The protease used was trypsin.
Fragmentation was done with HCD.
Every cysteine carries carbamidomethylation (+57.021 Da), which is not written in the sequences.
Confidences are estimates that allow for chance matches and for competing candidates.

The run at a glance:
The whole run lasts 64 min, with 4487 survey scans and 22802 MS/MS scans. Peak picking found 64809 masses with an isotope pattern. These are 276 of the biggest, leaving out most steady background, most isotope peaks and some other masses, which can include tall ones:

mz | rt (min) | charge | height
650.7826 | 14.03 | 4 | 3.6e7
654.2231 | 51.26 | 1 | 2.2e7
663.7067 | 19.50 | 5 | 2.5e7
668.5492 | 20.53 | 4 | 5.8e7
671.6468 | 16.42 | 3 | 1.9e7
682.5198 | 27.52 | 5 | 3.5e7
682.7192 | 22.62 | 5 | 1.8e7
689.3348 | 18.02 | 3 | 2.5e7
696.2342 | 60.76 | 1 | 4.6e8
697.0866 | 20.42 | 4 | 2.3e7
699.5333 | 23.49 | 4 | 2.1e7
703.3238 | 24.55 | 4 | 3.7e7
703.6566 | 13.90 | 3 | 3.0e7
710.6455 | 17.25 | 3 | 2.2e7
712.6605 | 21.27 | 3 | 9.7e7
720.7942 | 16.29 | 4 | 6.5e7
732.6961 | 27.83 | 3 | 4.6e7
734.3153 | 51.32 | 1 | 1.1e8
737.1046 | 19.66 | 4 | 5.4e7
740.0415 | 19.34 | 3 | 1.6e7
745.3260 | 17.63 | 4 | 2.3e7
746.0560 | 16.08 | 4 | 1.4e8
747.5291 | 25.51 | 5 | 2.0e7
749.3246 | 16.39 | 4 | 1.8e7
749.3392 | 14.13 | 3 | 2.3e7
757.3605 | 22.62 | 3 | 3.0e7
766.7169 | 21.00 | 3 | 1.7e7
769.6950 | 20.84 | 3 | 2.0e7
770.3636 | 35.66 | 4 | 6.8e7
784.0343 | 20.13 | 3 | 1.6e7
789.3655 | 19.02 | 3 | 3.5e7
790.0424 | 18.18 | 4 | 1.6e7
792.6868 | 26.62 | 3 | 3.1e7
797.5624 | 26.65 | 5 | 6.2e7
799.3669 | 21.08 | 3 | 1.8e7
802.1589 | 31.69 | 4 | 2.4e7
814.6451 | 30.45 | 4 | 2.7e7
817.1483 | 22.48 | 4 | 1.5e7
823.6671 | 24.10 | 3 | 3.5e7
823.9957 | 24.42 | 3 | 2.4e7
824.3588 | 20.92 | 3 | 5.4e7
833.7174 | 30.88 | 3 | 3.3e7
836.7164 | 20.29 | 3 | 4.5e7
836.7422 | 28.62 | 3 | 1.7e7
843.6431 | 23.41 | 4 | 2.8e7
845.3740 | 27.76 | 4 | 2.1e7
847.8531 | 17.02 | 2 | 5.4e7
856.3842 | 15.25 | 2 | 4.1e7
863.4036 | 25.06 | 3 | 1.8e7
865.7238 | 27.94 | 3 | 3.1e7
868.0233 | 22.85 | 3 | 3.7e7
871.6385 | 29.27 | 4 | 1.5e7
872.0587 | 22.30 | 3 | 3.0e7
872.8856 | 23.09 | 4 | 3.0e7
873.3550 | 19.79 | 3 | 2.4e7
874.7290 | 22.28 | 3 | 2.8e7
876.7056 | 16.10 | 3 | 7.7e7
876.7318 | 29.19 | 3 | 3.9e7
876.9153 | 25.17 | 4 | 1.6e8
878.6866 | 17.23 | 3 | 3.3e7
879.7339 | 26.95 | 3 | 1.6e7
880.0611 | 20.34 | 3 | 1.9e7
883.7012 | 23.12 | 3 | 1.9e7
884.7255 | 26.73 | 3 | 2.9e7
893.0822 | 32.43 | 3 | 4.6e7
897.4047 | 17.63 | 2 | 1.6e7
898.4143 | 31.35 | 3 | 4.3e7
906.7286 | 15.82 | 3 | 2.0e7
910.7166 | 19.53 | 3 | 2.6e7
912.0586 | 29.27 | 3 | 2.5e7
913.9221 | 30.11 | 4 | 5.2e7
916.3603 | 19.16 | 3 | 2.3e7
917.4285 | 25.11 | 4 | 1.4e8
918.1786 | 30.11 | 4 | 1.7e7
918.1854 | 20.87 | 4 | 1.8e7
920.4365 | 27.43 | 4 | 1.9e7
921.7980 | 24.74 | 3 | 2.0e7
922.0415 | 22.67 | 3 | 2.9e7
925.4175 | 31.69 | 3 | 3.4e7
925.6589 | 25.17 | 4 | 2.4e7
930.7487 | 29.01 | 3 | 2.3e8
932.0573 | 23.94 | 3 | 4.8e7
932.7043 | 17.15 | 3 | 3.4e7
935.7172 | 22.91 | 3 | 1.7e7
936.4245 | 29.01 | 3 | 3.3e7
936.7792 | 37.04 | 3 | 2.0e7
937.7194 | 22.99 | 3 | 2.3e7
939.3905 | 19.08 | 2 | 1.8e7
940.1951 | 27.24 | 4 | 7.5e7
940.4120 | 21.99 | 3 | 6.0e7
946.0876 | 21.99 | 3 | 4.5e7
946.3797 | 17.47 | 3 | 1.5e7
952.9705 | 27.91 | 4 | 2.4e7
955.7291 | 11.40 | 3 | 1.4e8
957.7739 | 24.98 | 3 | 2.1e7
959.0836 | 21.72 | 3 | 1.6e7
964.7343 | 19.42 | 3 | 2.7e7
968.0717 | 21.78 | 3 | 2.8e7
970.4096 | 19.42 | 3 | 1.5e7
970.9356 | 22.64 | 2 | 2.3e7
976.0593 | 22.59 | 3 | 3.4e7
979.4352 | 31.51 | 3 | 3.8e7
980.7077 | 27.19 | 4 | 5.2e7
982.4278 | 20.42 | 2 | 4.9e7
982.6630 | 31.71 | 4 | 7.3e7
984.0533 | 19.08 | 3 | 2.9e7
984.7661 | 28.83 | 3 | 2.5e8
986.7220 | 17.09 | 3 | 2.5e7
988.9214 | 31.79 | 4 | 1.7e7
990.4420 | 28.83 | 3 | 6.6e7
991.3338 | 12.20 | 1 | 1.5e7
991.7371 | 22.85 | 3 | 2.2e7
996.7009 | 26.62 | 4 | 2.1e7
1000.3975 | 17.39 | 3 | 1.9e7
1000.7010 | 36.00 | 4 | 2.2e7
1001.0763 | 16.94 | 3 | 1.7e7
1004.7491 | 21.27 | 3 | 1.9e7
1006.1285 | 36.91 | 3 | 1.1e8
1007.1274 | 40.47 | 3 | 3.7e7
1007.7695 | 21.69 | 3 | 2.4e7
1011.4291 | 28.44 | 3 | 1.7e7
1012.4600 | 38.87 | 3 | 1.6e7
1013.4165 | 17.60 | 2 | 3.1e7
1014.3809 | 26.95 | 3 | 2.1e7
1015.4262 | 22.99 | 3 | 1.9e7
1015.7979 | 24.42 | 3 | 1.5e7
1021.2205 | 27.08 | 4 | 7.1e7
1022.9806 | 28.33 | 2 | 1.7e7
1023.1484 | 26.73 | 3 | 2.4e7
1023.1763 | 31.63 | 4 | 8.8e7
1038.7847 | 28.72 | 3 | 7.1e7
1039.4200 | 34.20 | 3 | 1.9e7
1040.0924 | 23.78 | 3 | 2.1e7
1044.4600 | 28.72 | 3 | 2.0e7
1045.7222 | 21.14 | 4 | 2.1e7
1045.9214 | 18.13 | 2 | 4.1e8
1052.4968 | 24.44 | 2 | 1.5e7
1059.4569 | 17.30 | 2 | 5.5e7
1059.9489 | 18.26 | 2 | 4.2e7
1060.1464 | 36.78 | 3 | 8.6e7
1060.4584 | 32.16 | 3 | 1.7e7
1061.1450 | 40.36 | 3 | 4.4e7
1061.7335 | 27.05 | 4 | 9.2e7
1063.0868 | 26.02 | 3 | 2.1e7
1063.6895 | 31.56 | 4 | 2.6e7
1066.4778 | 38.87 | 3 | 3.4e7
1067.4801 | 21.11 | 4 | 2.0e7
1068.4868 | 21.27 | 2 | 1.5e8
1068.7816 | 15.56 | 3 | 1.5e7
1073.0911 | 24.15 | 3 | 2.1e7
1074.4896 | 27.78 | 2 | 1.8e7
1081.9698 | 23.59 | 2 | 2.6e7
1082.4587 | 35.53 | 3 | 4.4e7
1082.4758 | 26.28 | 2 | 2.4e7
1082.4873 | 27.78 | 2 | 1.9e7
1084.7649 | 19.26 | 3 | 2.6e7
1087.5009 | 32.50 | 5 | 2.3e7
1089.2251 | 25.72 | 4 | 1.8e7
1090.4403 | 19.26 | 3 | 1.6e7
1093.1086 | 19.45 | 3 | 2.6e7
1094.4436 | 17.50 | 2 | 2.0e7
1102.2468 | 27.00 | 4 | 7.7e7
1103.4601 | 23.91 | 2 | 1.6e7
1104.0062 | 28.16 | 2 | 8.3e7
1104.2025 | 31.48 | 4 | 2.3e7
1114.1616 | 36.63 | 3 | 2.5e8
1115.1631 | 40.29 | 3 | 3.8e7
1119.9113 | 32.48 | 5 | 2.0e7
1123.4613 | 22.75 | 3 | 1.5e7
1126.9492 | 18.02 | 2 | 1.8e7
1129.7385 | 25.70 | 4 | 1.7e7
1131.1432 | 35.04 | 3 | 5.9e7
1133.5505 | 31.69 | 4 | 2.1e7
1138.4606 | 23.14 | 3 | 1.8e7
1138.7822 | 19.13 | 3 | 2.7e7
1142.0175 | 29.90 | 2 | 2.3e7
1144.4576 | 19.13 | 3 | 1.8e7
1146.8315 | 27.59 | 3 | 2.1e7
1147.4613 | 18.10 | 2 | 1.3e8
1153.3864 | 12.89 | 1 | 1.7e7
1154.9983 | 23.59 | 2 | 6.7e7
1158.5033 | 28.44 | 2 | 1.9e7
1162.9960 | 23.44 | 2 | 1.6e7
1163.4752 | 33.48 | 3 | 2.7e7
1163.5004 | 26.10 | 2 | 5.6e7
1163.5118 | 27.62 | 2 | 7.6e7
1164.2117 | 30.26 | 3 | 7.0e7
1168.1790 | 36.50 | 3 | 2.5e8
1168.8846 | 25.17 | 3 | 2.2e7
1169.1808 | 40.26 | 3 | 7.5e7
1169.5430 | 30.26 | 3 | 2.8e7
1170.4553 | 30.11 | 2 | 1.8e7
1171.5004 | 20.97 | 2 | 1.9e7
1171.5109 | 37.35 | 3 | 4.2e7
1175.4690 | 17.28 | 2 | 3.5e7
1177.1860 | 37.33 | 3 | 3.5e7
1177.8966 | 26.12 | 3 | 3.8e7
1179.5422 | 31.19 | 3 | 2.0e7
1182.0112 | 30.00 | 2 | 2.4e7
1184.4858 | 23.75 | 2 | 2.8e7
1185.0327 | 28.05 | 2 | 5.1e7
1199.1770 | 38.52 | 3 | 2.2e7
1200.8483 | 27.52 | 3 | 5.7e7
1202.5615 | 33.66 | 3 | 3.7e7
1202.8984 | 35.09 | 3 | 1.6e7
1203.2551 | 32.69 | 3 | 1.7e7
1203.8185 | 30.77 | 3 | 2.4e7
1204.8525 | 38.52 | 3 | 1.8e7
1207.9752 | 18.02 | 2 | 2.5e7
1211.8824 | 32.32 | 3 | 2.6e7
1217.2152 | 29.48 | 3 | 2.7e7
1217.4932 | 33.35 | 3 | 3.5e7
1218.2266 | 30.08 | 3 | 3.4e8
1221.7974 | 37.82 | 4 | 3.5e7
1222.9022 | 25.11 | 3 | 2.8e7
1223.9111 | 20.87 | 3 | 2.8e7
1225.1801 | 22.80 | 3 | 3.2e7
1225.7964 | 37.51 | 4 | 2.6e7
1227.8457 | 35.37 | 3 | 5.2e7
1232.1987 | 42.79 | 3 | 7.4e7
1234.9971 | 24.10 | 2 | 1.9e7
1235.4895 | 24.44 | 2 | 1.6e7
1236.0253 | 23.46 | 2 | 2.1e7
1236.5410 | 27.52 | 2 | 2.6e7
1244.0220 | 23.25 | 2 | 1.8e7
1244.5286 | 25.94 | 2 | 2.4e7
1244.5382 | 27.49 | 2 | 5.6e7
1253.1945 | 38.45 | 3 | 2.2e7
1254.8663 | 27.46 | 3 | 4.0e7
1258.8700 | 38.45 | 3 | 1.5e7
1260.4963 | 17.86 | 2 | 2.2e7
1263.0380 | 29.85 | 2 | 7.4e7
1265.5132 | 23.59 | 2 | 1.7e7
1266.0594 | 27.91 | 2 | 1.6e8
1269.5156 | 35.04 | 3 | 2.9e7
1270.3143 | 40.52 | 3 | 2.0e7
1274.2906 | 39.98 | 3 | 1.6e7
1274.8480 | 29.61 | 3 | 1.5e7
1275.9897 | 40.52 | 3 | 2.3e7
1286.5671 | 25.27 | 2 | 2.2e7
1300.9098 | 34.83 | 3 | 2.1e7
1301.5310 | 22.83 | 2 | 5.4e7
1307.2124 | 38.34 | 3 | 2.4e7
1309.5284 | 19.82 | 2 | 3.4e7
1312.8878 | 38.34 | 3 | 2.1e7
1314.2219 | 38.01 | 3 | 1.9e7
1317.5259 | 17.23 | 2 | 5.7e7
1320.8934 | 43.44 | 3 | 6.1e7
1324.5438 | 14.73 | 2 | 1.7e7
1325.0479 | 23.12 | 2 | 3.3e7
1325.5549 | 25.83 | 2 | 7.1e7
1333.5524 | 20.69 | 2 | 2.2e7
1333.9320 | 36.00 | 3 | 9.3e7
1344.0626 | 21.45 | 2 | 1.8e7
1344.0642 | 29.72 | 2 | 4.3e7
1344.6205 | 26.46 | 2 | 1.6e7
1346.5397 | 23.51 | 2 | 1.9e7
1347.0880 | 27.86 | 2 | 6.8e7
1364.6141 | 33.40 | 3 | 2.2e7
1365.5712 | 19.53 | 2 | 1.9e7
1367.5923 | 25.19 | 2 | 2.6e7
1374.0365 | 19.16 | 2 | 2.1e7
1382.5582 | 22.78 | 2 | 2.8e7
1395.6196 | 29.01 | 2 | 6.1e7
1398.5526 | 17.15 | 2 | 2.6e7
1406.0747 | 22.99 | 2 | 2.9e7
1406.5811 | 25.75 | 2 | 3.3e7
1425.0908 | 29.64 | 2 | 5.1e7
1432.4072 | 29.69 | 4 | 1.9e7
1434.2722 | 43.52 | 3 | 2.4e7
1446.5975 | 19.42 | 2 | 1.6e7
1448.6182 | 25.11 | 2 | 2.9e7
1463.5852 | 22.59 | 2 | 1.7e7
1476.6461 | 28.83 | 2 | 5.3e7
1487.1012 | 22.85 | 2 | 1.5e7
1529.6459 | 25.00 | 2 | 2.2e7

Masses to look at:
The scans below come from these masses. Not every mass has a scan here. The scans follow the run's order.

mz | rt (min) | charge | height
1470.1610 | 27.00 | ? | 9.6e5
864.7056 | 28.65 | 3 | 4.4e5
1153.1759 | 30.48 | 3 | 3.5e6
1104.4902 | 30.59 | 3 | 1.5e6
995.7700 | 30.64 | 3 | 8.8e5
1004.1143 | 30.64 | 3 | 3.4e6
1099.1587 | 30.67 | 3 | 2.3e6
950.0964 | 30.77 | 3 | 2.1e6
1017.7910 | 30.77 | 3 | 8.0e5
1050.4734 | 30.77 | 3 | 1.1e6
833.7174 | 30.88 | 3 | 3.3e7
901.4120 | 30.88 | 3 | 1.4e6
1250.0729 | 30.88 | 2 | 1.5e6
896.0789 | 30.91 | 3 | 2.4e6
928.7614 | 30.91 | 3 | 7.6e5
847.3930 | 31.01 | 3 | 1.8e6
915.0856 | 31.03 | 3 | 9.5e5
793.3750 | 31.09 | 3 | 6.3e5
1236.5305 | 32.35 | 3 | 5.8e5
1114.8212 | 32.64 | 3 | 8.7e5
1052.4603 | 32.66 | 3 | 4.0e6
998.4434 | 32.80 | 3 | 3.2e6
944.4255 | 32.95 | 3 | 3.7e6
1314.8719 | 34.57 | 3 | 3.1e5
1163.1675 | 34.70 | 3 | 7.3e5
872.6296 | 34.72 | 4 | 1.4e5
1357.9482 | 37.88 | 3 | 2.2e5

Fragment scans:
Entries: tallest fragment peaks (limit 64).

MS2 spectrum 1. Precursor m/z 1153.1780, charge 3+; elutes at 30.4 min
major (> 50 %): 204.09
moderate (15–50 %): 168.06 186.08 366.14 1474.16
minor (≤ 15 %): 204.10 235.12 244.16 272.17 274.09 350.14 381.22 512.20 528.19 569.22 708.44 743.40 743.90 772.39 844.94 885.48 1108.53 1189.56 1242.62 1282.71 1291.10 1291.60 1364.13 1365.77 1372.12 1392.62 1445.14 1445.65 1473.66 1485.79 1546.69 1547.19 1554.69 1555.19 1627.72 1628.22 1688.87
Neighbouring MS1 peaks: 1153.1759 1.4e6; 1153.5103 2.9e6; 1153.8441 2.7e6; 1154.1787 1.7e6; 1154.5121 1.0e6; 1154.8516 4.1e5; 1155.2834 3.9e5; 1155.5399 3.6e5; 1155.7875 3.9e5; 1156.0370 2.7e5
Candidate: AEFN[+2174.7983]ITLIHPK
Confidence in the match: strong
Fragment annotation: 168.06 ox HexNAc-2H2O, 186.08 ox HexNAc-H2O, 204.09 ox HexNAc, 235.12 int. HP, 244.16 y2, 366.14 ox HexHexNAc, 381.22 y3, 512.20 ox HexHexNAcFuc, 528.19 ox Hex2HexNAc, 708.44 y6, 743.40 Y1++, 743.90 Y1++ isotope, 772.39 b7-NH3, 844.94 Y2++, 885.48 b8-NH3, 1282.71 Y0, 1485.79 Y1, 1688.87 Y2

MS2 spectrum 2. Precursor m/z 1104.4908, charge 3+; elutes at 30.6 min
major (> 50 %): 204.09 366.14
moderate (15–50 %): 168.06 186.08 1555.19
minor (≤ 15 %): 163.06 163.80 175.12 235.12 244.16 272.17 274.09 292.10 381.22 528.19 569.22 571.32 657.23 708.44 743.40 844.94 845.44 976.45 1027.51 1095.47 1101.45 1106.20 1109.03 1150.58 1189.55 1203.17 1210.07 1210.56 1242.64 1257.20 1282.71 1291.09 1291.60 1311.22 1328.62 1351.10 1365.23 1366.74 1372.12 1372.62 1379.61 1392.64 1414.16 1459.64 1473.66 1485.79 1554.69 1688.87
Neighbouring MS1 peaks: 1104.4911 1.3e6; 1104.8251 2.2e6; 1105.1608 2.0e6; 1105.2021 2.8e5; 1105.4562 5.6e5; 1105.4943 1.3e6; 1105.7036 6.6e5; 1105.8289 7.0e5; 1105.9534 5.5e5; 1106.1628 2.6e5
Candidate: AEFNITLIHPK, glycosylated (about 2029 Da of glycan, composition uncertain)
Confidence in the match: strong
Fragment annotation: 168.06 ox HexNAc-2H2O, 186.08 ox HexNAc-H2O, 204.09 ox HexNAc, 235.12 int. HP, 244.16 y2, 366.14 ox HexHexNAc, 381.22 y3, 528.19 ox Hex2HexNAc, 708.44 y6, 743.40 Y1++, 844.94 Y2++, 845.44 Y2++ isotope, 1282.71 Y0, 1485.79 Y1, 1688.87 Y2

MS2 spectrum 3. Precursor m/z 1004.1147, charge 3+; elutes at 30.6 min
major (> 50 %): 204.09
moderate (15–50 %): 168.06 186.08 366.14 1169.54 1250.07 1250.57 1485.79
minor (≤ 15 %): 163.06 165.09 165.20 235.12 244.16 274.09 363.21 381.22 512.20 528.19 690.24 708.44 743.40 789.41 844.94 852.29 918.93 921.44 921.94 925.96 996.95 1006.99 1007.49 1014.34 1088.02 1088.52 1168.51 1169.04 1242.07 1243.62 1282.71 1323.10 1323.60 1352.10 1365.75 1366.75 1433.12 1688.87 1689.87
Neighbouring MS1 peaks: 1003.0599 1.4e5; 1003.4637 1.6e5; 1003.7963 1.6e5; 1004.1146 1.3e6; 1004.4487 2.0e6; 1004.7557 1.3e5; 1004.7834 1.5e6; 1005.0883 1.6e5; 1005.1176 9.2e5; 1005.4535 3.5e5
Candidate: AEFN[+1727.6130]ITLIHPK
Confidence in the match: strong
Fragment annotation: 168.06 ox HexNAc-2H2O, 186.08 ox HexNAc-H2O, 204.09 ox HexNAc, 235.12 int. HP, 244.16 y2, 363.21 y3-H2O, 366.14 ox HexHexNAc, 381.22 y3, 512.20 ox HexHexNAcFuc, 528.19 ox Hex2HexNAc, 708.44 y6, 743.40 Y1++, 789.41 b7, 844.94 Y2++, 925.96 Y3++, 1006.99 Y4++, 1007.49 Y4++ isotope, 1088.02 Y5++, 1088.52 Y5++ isotope, 1282.71 Y0, 1485.79 Y1, 1688.87 Y2, 1689.87 Y2 isotope

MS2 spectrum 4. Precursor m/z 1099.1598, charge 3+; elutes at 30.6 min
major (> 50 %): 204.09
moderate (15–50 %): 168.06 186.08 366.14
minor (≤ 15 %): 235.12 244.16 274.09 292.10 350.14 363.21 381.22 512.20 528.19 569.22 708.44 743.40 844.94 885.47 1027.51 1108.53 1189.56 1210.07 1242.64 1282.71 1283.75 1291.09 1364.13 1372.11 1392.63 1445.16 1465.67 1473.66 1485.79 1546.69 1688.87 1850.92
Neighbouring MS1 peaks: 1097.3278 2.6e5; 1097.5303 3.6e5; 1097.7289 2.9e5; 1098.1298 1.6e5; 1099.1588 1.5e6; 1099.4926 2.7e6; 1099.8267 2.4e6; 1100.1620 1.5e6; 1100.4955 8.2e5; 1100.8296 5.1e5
Candidate: AEFNITLIHPK with an N-glycan of about 2013 Da, composition not settled
Confidence in the match: strong
Fragment annotation: 168.06 ox HexNAc-2H2O, 186.08 ox HexNAc-H2O, 204.09 ox HexNAc, 235.12 int. HP, 244.16 y2, 363.21 y3-H2O, 366.14 ox HexHexNAc, 381.22 y3, 512.20 ox HexHexNAcFuc, 528.19 ox Hex2HexNAc, 708.44 y6, 743.40 Y1++, 844.94 Y2++, 885.47 b8-NH3, 1282.71 Y0, 1485.79 Y1, 1688.87 Y2, 1850.92 Y3

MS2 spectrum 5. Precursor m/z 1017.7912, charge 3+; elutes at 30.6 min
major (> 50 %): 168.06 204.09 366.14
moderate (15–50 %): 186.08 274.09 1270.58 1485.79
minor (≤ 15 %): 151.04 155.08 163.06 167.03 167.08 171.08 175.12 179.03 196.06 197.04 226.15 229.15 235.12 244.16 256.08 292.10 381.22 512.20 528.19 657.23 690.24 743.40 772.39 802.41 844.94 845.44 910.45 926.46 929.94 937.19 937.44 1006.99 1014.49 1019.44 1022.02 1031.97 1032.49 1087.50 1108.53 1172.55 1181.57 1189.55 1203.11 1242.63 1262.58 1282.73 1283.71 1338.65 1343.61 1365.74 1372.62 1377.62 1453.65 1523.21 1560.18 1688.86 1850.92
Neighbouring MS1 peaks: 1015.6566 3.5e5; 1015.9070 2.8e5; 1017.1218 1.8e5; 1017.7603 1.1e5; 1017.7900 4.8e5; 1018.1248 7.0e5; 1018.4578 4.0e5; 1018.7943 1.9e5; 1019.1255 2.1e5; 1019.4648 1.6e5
Candidate: AEFNITLIHPK, glycosylated (about 1769 Da of glycan, composition uncertain)
Confidence in the match: strong
Fragment annotation: 168.06 ox HexNAc-2H2O, 186.08 ox HexNAc-H2O, 204.09 ox HexNAc, 226.15 y2-H2O, 235.12 int. HP, 244.16 y2, 366.14 ox HexHexNAc, 381.22 y3, 512.20 ox HexHexNAcFuc, 528.19 ox Hex2HexNAc, 743.40 Y1++, 772.39 b7-NH3, 844.94 Y2++, 845.44 Y2++ isotope, 1006.99 Y4++, 1282.73 Y0, 1485.79 Y1, 1688.86 Y2, 1850.92 Y3

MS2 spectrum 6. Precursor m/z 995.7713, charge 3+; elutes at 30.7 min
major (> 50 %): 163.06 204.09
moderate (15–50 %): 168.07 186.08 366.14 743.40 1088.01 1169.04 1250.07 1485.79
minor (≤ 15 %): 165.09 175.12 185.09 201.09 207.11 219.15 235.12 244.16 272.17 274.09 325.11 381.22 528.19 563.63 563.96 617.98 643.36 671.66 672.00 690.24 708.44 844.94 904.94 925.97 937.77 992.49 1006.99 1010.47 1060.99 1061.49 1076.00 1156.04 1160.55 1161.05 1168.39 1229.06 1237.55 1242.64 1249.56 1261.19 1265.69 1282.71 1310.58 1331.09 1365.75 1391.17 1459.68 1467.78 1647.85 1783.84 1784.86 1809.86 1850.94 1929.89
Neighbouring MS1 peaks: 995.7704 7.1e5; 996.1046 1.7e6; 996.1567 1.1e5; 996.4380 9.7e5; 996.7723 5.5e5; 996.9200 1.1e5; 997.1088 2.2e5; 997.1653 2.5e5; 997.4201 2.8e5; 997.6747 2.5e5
Candidate: AEFN[+1702.5813]ITLIHPK
Confidence in the match: strong
Fragment annotation: 168.07 ox HexNAc-2H2O, 186.08 ox HexNAc-H2O, 201.09 b2, 204.09 ox HexNAc, 235.12 int. HP, 244.16 y2, 366.14 ox HexHexNAc, 381.22 y3, 528.19 ox Hex2HexNAc, 563.63 Y2+++, 671.66 Y4+++, 672.00 Y4+++ isotope, 708.44 y6, 743.40 Y1++, 844.94 Y2++, 925.97 Y3++, 1006.99 Y4++, 1088.01 Y5++, 1282.71 Y0, 1485.79 Y1, 1850.94 Y3

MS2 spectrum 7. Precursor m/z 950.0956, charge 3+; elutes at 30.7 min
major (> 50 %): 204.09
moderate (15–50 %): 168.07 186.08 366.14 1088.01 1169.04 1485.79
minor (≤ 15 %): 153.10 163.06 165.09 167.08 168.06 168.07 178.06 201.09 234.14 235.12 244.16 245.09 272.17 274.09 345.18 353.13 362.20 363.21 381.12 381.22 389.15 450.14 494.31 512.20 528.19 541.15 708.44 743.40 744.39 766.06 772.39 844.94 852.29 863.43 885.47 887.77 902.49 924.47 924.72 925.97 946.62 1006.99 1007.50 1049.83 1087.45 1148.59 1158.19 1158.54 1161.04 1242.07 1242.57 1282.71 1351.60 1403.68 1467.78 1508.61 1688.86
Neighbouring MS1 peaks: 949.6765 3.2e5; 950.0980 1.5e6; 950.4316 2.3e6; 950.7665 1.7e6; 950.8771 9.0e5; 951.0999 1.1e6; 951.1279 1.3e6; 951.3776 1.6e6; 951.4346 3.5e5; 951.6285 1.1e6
Candidate: AEFN[+1565.5601]ITLIHPK
Confidence in the match: strong
Fragment annotation: 168.07 ox HexNAc-2H2O, 186.08 ox HexNAc-H2O, 201.09 b2, 204.09 ox HexNAc, 235.12 int. HP, 244.16 y2, 363.21 y3-H2O, 366.14 ox HexHexNAc, 381.22 y3, 494.31 y4, 512.20 ox HexHexNAcFuc, 528.19 ox Hex2HexNAc, 708.44 y6, 743.40 Y1++, 772.39 b7-NH3, 844.94 Y2++, 885.47 b8-NH3, 902.49 b8, 925.97 Y3++, 1006.99 Y4++, 1007.50 Y4++ isotope, 1088.01 Y5++, 1282.71 Y0, 1485.79 Y1, 1688.86 Y2

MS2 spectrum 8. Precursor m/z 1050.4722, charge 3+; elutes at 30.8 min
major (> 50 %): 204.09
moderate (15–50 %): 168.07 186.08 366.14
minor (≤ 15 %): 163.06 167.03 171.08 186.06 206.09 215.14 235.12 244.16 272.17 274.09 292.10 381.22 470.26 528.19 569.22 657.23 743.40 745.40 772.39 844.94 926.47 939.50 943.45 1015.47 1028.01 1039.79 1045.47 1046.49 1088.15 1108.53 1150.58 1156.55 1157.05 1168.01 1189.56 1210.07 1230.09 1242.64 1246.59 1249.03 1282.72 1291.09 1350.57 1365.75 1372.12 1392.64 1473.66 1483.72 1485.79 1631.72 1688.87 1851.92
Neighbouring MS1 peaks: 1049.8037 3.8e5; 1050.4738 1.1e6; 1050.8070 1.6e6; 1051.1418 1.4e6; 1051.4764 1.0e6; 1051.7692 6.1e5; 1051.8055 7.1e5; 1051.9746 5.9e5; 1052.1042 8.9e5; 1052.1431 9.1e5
Candidate: AEFNITLIHPK carrying about 1867 Da of N-glycan of unsettled composition
Confidence in the match: strong
Fragment annotation: 168.07 ox HexNAc-2H2O, 186.08 ox HexNAc-H2O, 204.09 ox HexNAc, 215.14 int. IT, 235.12 int. HP, 244.16 y2, 366.14 ox HexHexNAc, 381.22 y3, 528.19 ox Hex2HexNAc, 743.40 Y1++, 772.39 b7-NH3, 844.94 Y2++, 1282.72 Y0, 1485.79 Y1, 1688.87 Y2

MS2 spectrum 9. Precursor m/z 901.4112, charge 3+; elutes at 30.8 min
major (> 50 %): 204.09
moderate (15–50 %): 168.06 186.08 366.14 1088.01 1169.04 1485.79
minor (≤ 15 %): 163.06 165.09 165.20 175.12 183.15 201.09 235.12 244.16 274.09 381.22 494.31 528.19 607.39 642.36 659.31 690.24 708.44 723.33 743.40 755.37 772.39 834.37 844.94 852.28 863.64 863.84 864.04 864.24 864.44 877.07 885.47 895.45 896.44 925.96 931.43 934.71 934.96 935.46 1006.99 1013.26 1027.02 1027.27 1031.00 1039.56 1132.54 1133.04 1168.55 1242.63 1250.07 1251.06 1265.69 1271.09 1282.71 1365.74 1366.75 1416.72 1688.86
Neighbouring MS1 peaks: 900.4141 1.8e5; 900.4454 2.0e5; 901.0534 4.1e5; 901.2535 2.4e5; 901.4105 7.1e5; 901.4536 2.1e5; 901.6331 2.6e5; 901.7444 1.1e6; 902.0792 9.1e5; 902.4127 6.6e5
Candidate: AEFN[+1419.5022]ITLIHPK
Confidence in the match: strong
Fragment annotation: 168.06 ox HexNAc-2H2O, 186.08 ox HexNAc-H2O, 201.09 b2, 204.09 ox HexNAc, 235.12 int. HP, 244.16 y2, 366.14 ox HexHexNAc, 381.22 y3, 494.31 y4, 528.19 ox Hex2HexNAc, 607.39 y5, 659.31 b6-NH3, 708.44 y6, 743.40 Y1++, 772.39 b7-NH3, 844.94 Y2++, 885.47 b8-NH3, 925.96 Y3++, 1006.99 Y4++, 1039.56 b9, 1088.01 Y5++, 1282.71 Y0, 1485.79 Y1, 1688.86 Y2

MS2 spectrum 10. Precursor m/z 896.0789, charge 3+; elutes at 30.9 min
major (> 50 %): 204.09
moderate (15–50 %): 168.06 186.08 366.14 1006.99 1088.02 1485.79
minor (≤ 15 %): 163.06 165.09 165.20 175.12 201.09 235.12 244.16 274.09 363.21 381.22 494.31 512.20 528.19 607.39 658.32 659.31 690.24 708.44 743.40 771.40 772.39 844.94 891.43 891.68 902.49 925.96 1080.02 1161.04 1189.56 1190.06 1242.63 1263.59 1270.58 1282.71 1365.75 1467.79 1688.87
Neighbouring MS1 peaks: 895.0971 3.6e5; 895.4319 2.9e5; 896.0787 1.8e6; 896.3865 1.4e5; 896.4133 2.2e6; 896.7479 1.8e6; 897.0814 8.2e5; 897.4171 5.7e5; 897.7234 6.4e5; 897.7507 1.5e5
Candidate: AEFN[+1403.5073]ITLIHPK
Confidence in the match: strong
Fragment annotation: 168.06 ox HexNAc-2H2O, 186.08 ox HexNAc-H2O, 201.09 b2, 204.09 ox HexNAc, 235.12 int. HP, 244.16 y2, 363.21 y3-H2O, 366.14 ox HexHexNAc, 381.22 y3, 494.31 y4, 512.20 ox HexHexNAcFuc, 528.19 ox Hex2HexNAc, 607.39 y5, 658.32 b6-H2O, 659.31 b6-NH3, 708.44 y6, 743.40 Y1++, 771.40 b7-H2O, 772.39 b7-NH3, 844.94 Y2++, 902.49 b8, 925.96 Y3++, 1006.99 Y4++, 1088.02 Y5++, 1282.71 Y0, 1485.79 Y1, 1688.87 Y2

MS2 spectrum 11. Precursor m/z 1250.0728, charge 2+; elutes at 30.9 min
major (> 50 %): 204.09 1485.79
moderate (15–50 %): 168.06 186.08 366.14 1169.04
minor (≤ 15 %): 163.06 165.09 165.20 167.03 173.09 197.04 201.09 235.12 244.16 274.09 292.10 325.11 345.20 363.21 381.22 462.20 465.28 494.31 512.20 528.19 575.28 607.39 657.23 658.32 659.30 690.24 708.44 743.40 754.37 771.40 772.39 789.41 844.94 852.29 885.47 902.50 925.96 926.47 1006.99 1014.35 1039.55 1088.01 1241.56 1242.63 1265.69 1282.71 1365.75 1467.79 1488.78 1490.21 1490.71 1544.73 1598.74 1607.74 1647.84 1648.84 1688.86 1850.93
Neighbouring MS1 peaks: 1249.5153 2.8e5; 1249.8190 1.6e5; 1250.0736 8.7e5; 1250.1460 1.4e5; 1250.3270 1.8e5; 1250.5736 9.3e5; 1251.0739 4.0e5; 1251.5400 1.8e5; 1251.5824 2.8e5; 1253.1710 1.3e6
Candidate: AEFNITLIHPK, glycosylated (about 1216 Da of glycan, composition uncertain)
Confidence in the match: strong
Fragment annotation: 168.06 ox HexNAc-2H2O, 173.09 a2, 186.08 ox HexNAc-H2O, 201.09 b2, 204.09 ox HexNAc, 235.12 int. HP, 244.16 y2, 363.21 y3-H2O, 366.14 ox HexHexNAc, 381.22 y3, 462.20 b4, 465.28 int. TLIH, 494.31 y4, 528.19 ox Hex2HexNAc, 575.28 b5, 607.39 y5, 658.32 b6-H2O, 659.30 b6-NH3, 708.44 y6, 743.40 Y1++, 771.40 b7-H2O, 772.39 b7-NH3, 789.41 b7, 844.94 Y2++, 885.47 b8-NH3, 902.50 b8, 925.96 Y3++, 926.47 Y3++ isotope, 1006.99 Y4++, 1039.55 b9, 1088.01 Y5++, 1282.71 Y0, 1485.79 Y1, 1688.86 Y2, 1850.93 Y3

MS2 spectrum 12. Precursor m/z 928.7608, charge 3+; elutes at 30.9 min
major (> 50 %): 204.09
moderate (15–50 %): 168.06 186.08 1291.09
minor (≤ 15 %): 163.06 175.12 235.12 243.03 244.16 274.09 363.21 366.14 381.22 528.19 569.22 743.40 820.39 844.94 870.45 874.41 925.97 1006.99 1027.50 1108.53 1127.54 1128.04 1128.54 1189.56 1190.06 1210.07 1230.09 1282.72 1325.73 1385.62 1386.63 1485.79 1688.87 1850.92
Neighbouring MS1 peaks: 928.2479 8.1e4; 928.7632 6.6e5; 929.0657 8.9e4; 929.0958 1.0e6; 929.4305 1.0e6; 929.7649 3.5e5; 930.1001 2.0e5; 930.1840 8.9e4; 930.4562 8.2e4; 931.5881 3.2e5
Candidate: AEFN[+1501.5553]ITLIHPK
Confidence in the match: strong
Fragment annotation: 168.06 ox HexNAc-2H2O, 186.08 ox HexNAc-H2O, 204.09 ox HexNAc, 235.12 int. HP, 244.16 y2, 363.21 y3-H2O, 366.14 ox HexHexNAc, 381.22 y3, 528.19 ox Hex2HexNAc, 743.40 Y1++, 844.94 Y2++, 925.97 Y3++, 1006.99 Y4++, 1282.72 Y0, 1485.79 Y1, 1688.87 Y2, 1850.92 Y3

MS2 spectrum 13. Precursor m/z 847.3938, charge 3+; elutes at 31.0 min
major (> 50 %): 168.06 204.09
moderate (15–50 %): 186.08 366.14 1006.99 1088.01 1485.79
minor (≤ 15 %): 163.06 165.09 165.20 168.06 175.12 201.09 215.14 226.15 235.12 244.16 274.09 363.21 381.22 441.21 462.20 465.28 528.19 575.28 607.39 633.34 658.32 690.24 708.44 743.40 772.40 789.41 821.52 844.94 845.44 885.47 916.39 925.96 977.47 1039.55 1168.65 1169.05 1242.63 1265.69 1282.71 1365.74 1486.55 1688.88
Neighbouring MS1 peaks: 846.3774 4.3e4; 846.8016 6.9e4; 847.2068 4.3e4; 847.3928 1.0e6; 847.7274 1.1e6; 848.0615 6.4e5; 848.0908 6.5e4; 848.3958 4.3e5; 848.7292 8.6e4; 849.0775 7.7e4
Candidate: AEFN[+1257.4494]ITLIHPK
Confidence in the match: strong
Fragment annotation: 168.06 ox HexNAc-2H2O, 186.08 ox HexNAc-H2O, 201.09 b2, 204.09 ox HexNAc, 215.14 int. IT, 226.15 y2-H2O, 235.12 int. HP, 244.16 y2, 363.21 y3-H2O, 366.14 ox HexHexNAc, 381.22 y3, 462.20 b4, 465.28 int. TLIH, 528.19 ox Hex2HexNAc, 575.28 b5, 607.39 y5, 658.32 b6-H2O, 708.44 y6, 743.40 Y1++, 789.41 b7, 821.52 y7, 844.94 Y2++, 845.44 Y2++ isotope, 885.47 b8-NH3, 925.96 Y3++, 1006.99 Y4++, 1039.55 b9, 1088.01 Y5++, 1282.71 Y0, 1485.79 Y1, 1688.88 Y2

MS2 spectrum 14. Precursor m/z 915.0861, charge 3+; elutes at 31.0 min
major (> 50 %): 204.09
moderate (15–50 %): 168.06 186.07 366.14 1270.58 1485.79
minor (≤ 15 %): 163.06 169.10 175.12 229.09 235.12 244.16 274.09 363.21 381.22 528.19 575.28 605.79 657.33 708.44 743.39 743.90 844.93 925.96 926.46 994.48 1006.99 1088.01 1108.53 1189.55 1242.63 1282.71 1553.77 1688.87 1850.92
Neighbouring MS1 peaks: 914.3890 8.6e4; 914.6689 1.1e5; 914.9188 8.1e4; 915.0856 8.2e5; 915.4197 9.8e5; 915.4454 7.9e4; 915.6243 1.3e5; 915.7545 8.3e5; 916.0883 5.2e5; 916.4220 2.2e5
Candidate: AEFN[+1460.5288]ITLIHPK
Confidence in the match: strong
Fragment annotation: 168.06 ox HexNAc-2H2O, 186.07 ox HexNAc-H2O, 204.09 ox HexNAc, 235.12 int. HP, 244.16 y2, 363.21 y3-H2O, 366.14 ox HexHexNAc, 381.22 y3, 528.19 ox Hex2HexNAc, 575.28 b5, 708.44 y6, 743.39 Y1++, 743.90 Y1++ isotope, 844.93 Y2++, 925.96 Y3++, 926.46 Y3++ isotope, 1006.99 Y4++, 1088.01 Y5++, 1282.71 Y0, 1485.79 Y1, 1688.87 Y2, 1850.92 Y3

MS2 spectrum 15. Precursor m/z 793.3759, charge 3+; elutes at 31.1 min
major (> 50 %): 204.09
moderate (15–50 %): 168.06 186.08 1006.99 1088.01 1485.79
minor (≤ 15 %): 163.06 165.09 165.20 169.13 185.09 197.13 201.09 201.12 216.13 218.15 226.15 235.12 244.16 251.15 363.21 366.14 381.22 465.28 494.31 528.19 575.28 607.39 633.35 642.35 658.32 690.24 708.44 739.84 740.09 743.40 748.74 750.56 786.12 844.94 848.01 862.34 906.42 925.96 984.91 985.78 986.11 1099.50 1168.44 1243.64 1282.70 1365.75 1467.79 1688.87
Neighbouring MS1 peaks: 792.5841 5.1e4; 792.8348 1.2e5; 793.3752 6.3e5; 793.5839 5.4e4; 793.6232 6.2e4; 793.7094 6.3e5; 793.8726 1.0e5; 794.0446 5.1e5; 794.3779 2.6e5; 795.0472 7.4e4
Candidate: AEFN[+1095.3966]ITLIHPK
Confidence in the match: strong
Fragment annotation: 168.06 ox HexNAc-2H2O, 186.08 ox HexNAc-H2O, 201.09 b2, 204.09 ox HexNAc, 226.15 y2-H2O, 235.12 int. HP, 244.16 y2, 251.15 int. IH, 363.21 y3-H2O, 366.14 ox HexHexNAc, 381.22 y3, 465.28 int. TLIH, 494.31 y4, 528.19 ox Hex2HexNAc, 575.28 b5, 607.39 y5, 658.32 b6-H2O, 708.44 y6, 743.40 Y1++, 844.94 Y2++, 925.96 Y3++, 1006.99 Y4++, 1088.01 Y5++, 1282.70 Y0, 1485.79 Y1, 1688.87 Y2

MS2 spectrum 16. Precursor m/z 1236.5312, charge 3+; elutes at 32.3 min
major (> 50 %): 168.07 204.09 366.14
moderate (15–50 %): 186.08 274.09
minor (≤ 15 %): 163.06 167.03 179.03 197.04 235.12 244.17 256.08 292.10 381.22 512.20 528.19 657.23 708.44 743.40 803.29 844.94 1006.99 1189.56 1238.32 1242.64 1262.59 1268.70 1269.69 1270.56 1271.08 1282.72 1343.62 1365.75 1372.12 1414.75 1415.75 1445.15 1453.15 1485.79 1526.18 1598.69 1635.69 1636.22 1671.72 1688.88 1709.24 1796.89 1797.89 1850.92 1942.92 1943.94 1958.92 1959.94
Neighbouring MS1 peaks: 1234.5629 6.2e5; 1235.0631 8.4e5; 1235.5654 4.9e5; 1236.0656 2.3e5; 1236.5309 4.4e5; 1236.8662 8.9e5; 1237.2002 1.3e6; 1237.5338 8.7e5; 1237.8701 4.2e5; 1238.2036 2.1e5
Candidate: AEFN[+2424.8671]ITLIHPK
Confidence in the match: strong
Fragment annotation: 168.07 ox HexNAc-2H2O, 186.08 ox HexNAc-H2O, 204.09 ox HexNAc, 235.12 int. HP, 244.17 y2, 274.09 ox NeuAc-H2O, 292.10 ox NeuAc, 366.14 ox HexHexNAc, 381.22 y3, 512.20 ox HexHexNAcFuc, 528.19 ox Hex2HexNAc, 657.23 ox HexHexNAcNeuAc, 708.44 y6, 743.40 Y1++, 844.94 Y2++, 1006.99 Y4++, 1282.72 Y0, 1485.79 Y1, 1688.88 Y2, 1850.92 Y3

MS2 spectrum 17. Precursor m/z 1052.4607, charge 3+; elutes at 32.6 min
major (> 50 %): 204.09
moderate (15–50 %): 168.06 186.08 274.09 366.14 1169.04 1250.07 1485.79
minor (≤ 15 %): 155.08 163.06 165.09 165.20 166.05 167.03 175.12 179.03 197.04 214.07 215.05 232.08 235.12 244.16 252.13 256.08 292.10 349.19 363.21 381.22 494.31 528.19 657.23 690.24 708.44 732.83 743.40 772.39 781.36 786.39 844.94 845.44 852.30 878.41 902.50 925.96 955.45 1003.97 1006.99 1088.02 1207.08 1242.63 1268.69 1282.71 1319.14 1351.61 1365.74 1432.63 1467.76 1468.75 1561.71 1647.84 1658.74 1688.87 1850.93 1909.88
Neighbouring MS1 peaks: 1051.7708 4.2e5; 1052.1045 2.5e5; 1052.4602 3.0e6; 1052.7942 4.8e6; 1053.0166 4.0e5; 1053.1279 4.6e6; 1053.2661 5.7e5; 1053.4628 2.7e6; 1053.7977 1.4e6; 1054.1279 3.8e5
Candidate: AEFN[+1872.6505]ITLIHPK
Confidence in the match: strong
Fragment annotation: 168.06 ox HexNAc-2H2O, 186.08 ox HexNAc-H2O, 204.09 ox HexNAc, 235.12 int. HP, 244.16 y2, 274.09 ox NeuAc-H2O, 292.10 ox NeuAc, 363.21 y3-H2O, 366.14 ox HexHexNAc, 381.22 y3, 494.31 y4, 528.19 ox Hex2HexNAc, 657.23 ox HexHexNAcNeuAc, 708.44 y6, 743.40 Y1++, 772.39 b7-NH3, 844.94 Y2++, 845.44 Y2++ isotope, 902.50 b8, 925.96 Y3++, 1006.99 Y4++, 1088.02 Y5++, 1282.71 Y0, 1485.79 Y1, 1688.87 Y2, 1850.93 Y3

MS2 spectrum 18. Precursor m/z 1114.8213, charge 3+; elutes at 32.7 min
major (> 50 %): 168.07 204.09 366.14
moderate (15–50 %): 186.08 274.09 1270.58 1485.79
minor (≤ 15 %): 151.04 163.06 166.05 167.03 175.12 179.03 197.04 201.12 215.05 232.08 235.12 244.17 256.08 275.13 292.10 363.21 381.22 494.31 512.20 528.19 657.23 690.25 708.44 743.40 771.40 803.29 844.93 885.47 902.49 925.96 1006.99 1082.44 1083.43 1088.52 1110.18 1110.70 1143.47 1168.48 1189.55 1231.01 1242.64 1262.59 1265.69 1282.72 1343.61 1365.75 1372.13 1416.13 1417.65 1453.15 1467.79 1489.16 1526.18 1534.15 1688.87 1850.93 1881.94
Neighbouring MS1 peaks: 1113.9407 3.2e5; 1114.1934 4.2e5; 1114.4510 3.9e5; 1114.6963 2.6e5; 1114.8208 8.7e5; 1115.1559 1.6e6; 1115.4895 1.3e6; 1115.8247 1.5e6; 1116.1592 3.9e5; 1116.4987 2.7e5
Candidate: AEFN[+2059.7349]ITLIHPK
Confidence in the match: strong
Fragment annotation: 168.07 ox HexNAc-2H2O, 186.08 ox HexNAc-H2O, 204.09 ox HexNAc, 235.12 int. HP, 244.17 y2, 274.09 ox NeuAc-H2O, 292.10 ox NeuAc, 363.21 y3-H2O, 366.14 ox HexHexNAc, 381.22 y3, 494.31 y4, 512.20 ox HexHexNAcFuc, 528.19 ox Hex2HexNAc, 657.23 ox HexHexNAcNeuAc, 708.44 y6, 743.40 Y1++, 771.40 b7-H2O, 844.93 Y2++, 885.47 b8-NH3, 902.49 b8, 925.96 Y3++, 1006.99 Y4++, 1282.72 Y0, 1485.79 Y1, 1688.87 Y2, 1850.93 Y3

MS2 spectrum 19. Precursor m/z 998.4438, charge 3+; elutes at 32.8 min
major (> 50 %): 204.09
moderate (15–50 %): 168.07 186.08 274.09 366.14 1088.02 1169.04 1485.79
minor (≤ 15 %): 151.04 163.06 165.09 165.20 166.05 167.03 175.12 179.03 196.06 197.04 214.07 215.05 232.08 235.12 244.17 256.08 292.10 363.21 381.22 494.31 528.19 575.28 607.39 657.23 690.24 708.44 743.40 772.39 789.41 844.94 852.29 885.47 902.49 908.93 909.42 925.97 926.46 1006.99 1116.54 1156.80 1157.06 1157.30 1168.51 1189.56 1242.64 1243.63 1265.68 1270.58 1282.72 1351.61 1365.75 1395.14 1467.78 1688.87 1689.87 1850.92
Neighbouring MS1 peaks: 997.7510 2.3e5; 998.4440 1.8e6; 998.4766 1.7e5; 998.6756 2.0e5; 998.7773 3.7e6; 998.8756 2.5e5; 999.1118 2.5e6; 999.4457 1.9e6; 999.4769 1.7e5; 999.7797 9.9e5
Candidate: AEFN[+1710.5977]ITLIHPK
Confidence in the match: strong
Fragment annotation: 168.07 ox HexNAc-2H2O, 186.08 ox HexNAc-H2O, 204.09 ox HexNAc, 235.12 int. HP, 244.17 y2, 274.09 ox NeuAc-H2O, 292.10 ox NeuAc, 363.21 y3-H2O, 366.14 ox HexHexNAc, 381.22 y3, 494.31 y4, 528.19 ox Hex2HexNAc, 575.28 b5, 607.39 y5, 657.23 ox HexHexNAcNeuAc, 708.44 y6, 743.40 Y1++, 772.39 b7-NH3, 789.41 b7, 844.94 Y2++, 885.47 b8-NH3, 902.49 b8, 925.97 Y3++, 926.46 Y3++ isotope, 1006.99 Y4++, 1088.02 Y5++, 1282.72 Y0, 1485.79 Y1, 1688.87 Y2, 1689.87 Y2 isotope, 1850.92 Y3

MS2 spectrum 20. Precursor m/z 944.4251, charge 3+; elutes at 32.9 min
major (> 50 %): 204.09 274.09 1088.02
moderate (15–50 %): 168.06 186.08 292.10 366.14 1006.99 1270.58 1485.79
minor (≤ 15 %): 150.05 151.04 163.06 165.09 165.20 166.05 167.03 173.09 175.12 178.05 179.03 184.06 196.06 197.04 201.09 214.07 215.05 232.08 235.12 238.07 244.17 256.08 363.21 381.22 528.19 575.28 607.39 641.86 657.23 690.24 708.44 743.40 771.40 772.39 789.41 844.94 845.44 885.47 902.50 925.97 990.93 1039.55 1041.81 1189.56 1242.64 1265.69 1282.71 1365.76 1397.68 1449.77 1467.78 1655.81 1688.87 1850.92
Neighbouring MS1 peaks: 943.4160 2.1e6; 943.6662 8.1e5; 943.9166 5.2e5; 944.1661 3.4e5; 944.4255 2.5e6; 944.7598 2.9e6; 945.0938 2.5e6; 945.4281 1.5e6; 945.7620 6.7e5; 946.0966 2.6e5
Candidate: AEFN[+1548.5448]ITLIHPK
Confidence in the match: strong
Fragment annotation: 168.06 ox HexNAc-2H2O, 173.09 a2, 186.08 ox HexNAc-H2O, 201.09 b2, 204.09 ox HexNAc, 235.12 int. HP, 244.17 y2, 274.09 ox NeuAc-H2O, 292.10 ox NeuAc, 363.21 y3-H2O, 366.14 ox HexHexNAc, 381.22 y3, 528.19 ox Hex2HexNAc, 575.28 b5, 607.39 y5, 641.86 Y0++, 657.23 ox HexHexNAcNeuAc, 708.44 y6, 743.40 Y1++, 771.40 b7-H2O, 772.39 b7-NH3, 789.41 b7, 844.94 Y2++, 845.44 Y2++ isotope, 885.47 b8-NH3, 902.50 b8, 925.97 Y3++, 1006.99 Y4++, 1039.55 b9, 1088.02 Y5++, 1282.71 Y0, 1485.79 Y1, 1688.87 Y2, 1850.92 Y3

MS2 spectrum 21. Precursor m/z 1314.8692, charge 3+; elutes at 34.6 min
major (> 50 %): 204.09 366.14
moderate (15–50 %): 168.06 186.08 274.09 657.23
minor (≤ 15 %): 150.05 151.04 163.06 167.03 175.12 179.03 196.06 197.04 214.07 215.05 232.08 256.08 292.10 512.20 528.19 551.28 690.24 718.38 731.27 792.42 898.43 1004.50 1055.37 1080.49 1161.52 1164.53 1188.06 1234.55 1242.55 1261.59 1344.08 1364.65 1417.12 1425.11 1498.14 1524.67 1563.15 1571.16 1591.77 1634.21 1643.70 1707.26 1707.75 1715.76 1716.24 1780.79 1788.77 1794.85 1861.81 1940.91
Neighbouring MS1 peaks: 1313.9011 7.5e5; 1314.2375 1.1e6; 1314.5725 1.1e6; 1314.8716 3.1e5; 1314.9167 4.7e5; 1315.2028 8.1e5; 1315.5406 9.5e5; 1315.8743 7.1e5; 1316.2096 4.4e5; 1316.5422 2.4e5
Candidate: N[+2350.8304]LTVCPDGALFEQK
Confidence in the match: strong
Fragment annotation: 168.06 ox HexNAc-2H2O, 186.08 ox HexNAc-H2O, 204.09 ox HexNAc, 274.09 ox NeuAc-H2O, 292.10 ox NeuAc, 366.14 ox HexHexNAc, 512.20 ox HexHexNAcFuc, 528.19 ox Hex2HexNAc, 551.28 y4, 657.23 ox HexHexNAcNeuAc, 718.38 y6-NH3, 792.42 y7, 1004.50 y9, 1080.49 Y3++, 1161.52 Y4++, 1164.53 y10, 1242.55 Y5++, 1364.65 y12, 1591.77 Y0, 1794.85 Y1, 1940.91 Y1+Fuc

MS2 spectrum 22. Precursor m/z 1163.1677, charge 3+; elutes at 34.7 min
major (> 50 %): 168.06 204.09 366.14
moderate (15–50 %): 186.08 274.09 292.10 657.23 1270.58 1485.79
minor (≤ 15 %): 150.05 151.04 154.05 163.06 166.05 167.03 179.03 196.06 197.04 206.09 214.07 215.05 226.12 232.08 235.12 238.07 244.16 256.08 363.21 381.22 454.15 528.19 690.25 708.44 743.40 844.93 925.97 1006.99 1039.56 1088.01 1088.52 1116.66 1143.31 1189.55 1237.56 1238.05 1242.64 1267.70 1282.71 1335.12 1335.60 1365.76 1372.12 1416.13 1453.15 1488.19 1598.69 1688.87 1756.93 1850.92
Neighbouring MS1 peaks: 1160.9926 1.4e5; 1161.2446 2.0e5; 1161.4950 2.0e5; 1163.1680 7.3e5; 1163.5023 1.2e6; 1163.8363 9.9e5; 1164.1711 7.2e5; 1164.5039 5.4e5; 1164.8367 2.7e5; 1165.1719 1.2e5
Candidate: AEFN[+2204.7724]ITLIHPK
Confidence in the match: strong
Fragment annotation: 168.06 ox HexNAc-2H2O, 186.08 ox HexNAc-H2O, 204.09 ox HexNAc, 235.12 int. HP, 244.16 y2, 274.09 ox NeuAc-H2O, 292.10 ox NeuAc, 363.21 y3-H2O, 366.14 ox HexHexNAc, 381.22 y3, 528.19 ox Hex2HexNAc, 657.23 ox HexHexNAcNeuAc, 708.44 y6, 743.40 Y1++, 844.93 Y2++, 925.97 Y3++, 1006.99 Y4++, 1039.56 b9, 1088.01 Y5++, 1088.52 Y5++ isotope, 1282.71 Y0, 1485.79 Y1, 1688.87 Y2, 1850.92 Y3

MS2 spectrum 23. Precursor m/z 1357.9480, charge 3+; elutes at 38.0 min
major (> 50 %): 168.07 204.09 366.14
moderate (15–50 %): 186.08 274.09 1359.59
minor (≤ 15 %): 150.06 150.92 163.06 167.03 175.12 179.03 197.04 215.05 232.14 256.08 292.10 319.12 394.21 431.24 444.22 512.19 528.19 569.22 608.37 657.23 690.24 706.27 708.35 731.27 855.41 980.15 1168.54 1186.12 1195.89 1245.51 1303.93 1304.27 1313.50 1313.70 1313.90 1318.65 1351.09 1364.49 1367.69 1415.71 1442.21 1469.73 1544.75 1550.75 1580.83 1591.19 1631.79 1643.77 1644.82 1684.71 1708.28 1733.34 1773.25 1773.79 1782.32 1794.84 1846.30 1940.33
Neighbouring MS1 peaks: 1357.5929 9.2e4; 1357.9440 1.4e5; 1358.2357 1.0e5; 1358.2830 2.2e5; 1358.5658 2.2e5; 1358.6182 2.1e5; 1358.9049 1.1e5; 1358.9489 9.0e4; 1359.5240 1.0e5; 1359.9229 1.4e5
Candidate: unidentified

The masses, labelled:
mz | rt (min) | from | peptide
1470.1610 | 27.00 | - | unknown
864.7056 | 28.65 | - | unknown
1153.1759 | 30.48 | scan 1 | AEFN[+2174.7983]ITLIHPK
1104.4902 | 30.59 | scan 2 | AEFNITLIHPK plus an N-glycan near 2029 Da; its composition is open
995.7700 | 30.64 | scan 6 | AEFN[+1702.5813]ITLIHPK
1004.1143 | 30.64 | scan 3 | AEFN[+1727.6130]ITLIHPK
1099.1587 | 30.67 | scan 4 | AEFNITLIHPK plus an N-glycan near 2013 Da; its composition is open
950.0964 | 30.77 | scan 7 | AEFN[+1565.5601]ITLIHPK
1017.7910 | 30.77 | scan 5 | AEFNITLIHPK with an N-glycan of about 1769 Da, composition not settled
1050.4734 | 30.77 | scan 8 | AEFNITLIHPK, glycosylated (about 1867 Da of glycan, composition uncertain)
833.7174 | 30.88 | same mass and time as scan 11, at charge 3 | AEFNITLIHPK with an N-glycan of about 1216 Da, composition not settled
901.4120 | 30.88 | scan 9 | AEFN[+1419.5022]ITLIHPK
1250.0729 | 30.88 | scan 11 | AEFNITLIHPK carrying about 1216 Da of N-glycan of unsettled composition
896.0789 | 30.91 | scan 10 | AEFN[+1403.5073]ITLIHPK
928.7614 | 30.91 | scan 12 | AEFN[+1501.5553]ITLIHPK
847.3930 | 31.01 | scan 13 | AEFN[+1257.4494]ITLIHPK
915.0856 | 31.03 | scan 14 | AEFN[+1460.5288]ITLIHPK
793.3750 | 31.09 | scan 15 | AEFN[+1095.3966]ITLIHPK
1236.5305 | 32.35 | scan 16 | AEFN[+2424.8671]ITLIHPK
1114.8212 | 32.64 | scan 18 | AEFN[+2059.7349]ITLIHPK
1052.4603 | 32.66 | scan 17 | AEFN[+1872.6505]ITLIHPK
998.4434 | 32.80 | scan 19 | AEFN[+1710.5977]ITLIHPK
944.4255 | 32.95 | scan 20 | AEFN[+1548.5448]ITLIHPK
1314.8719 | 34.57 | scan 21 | N[+2350.8304]LTVCPDGALFEQK
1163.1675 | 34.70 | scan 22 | AEFN[+2204.7724]ITLIHPK
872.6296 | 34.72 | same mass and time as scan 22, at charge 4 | AEFN[+2204.7724]ITLIHPK
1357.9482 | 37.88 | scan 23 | unknown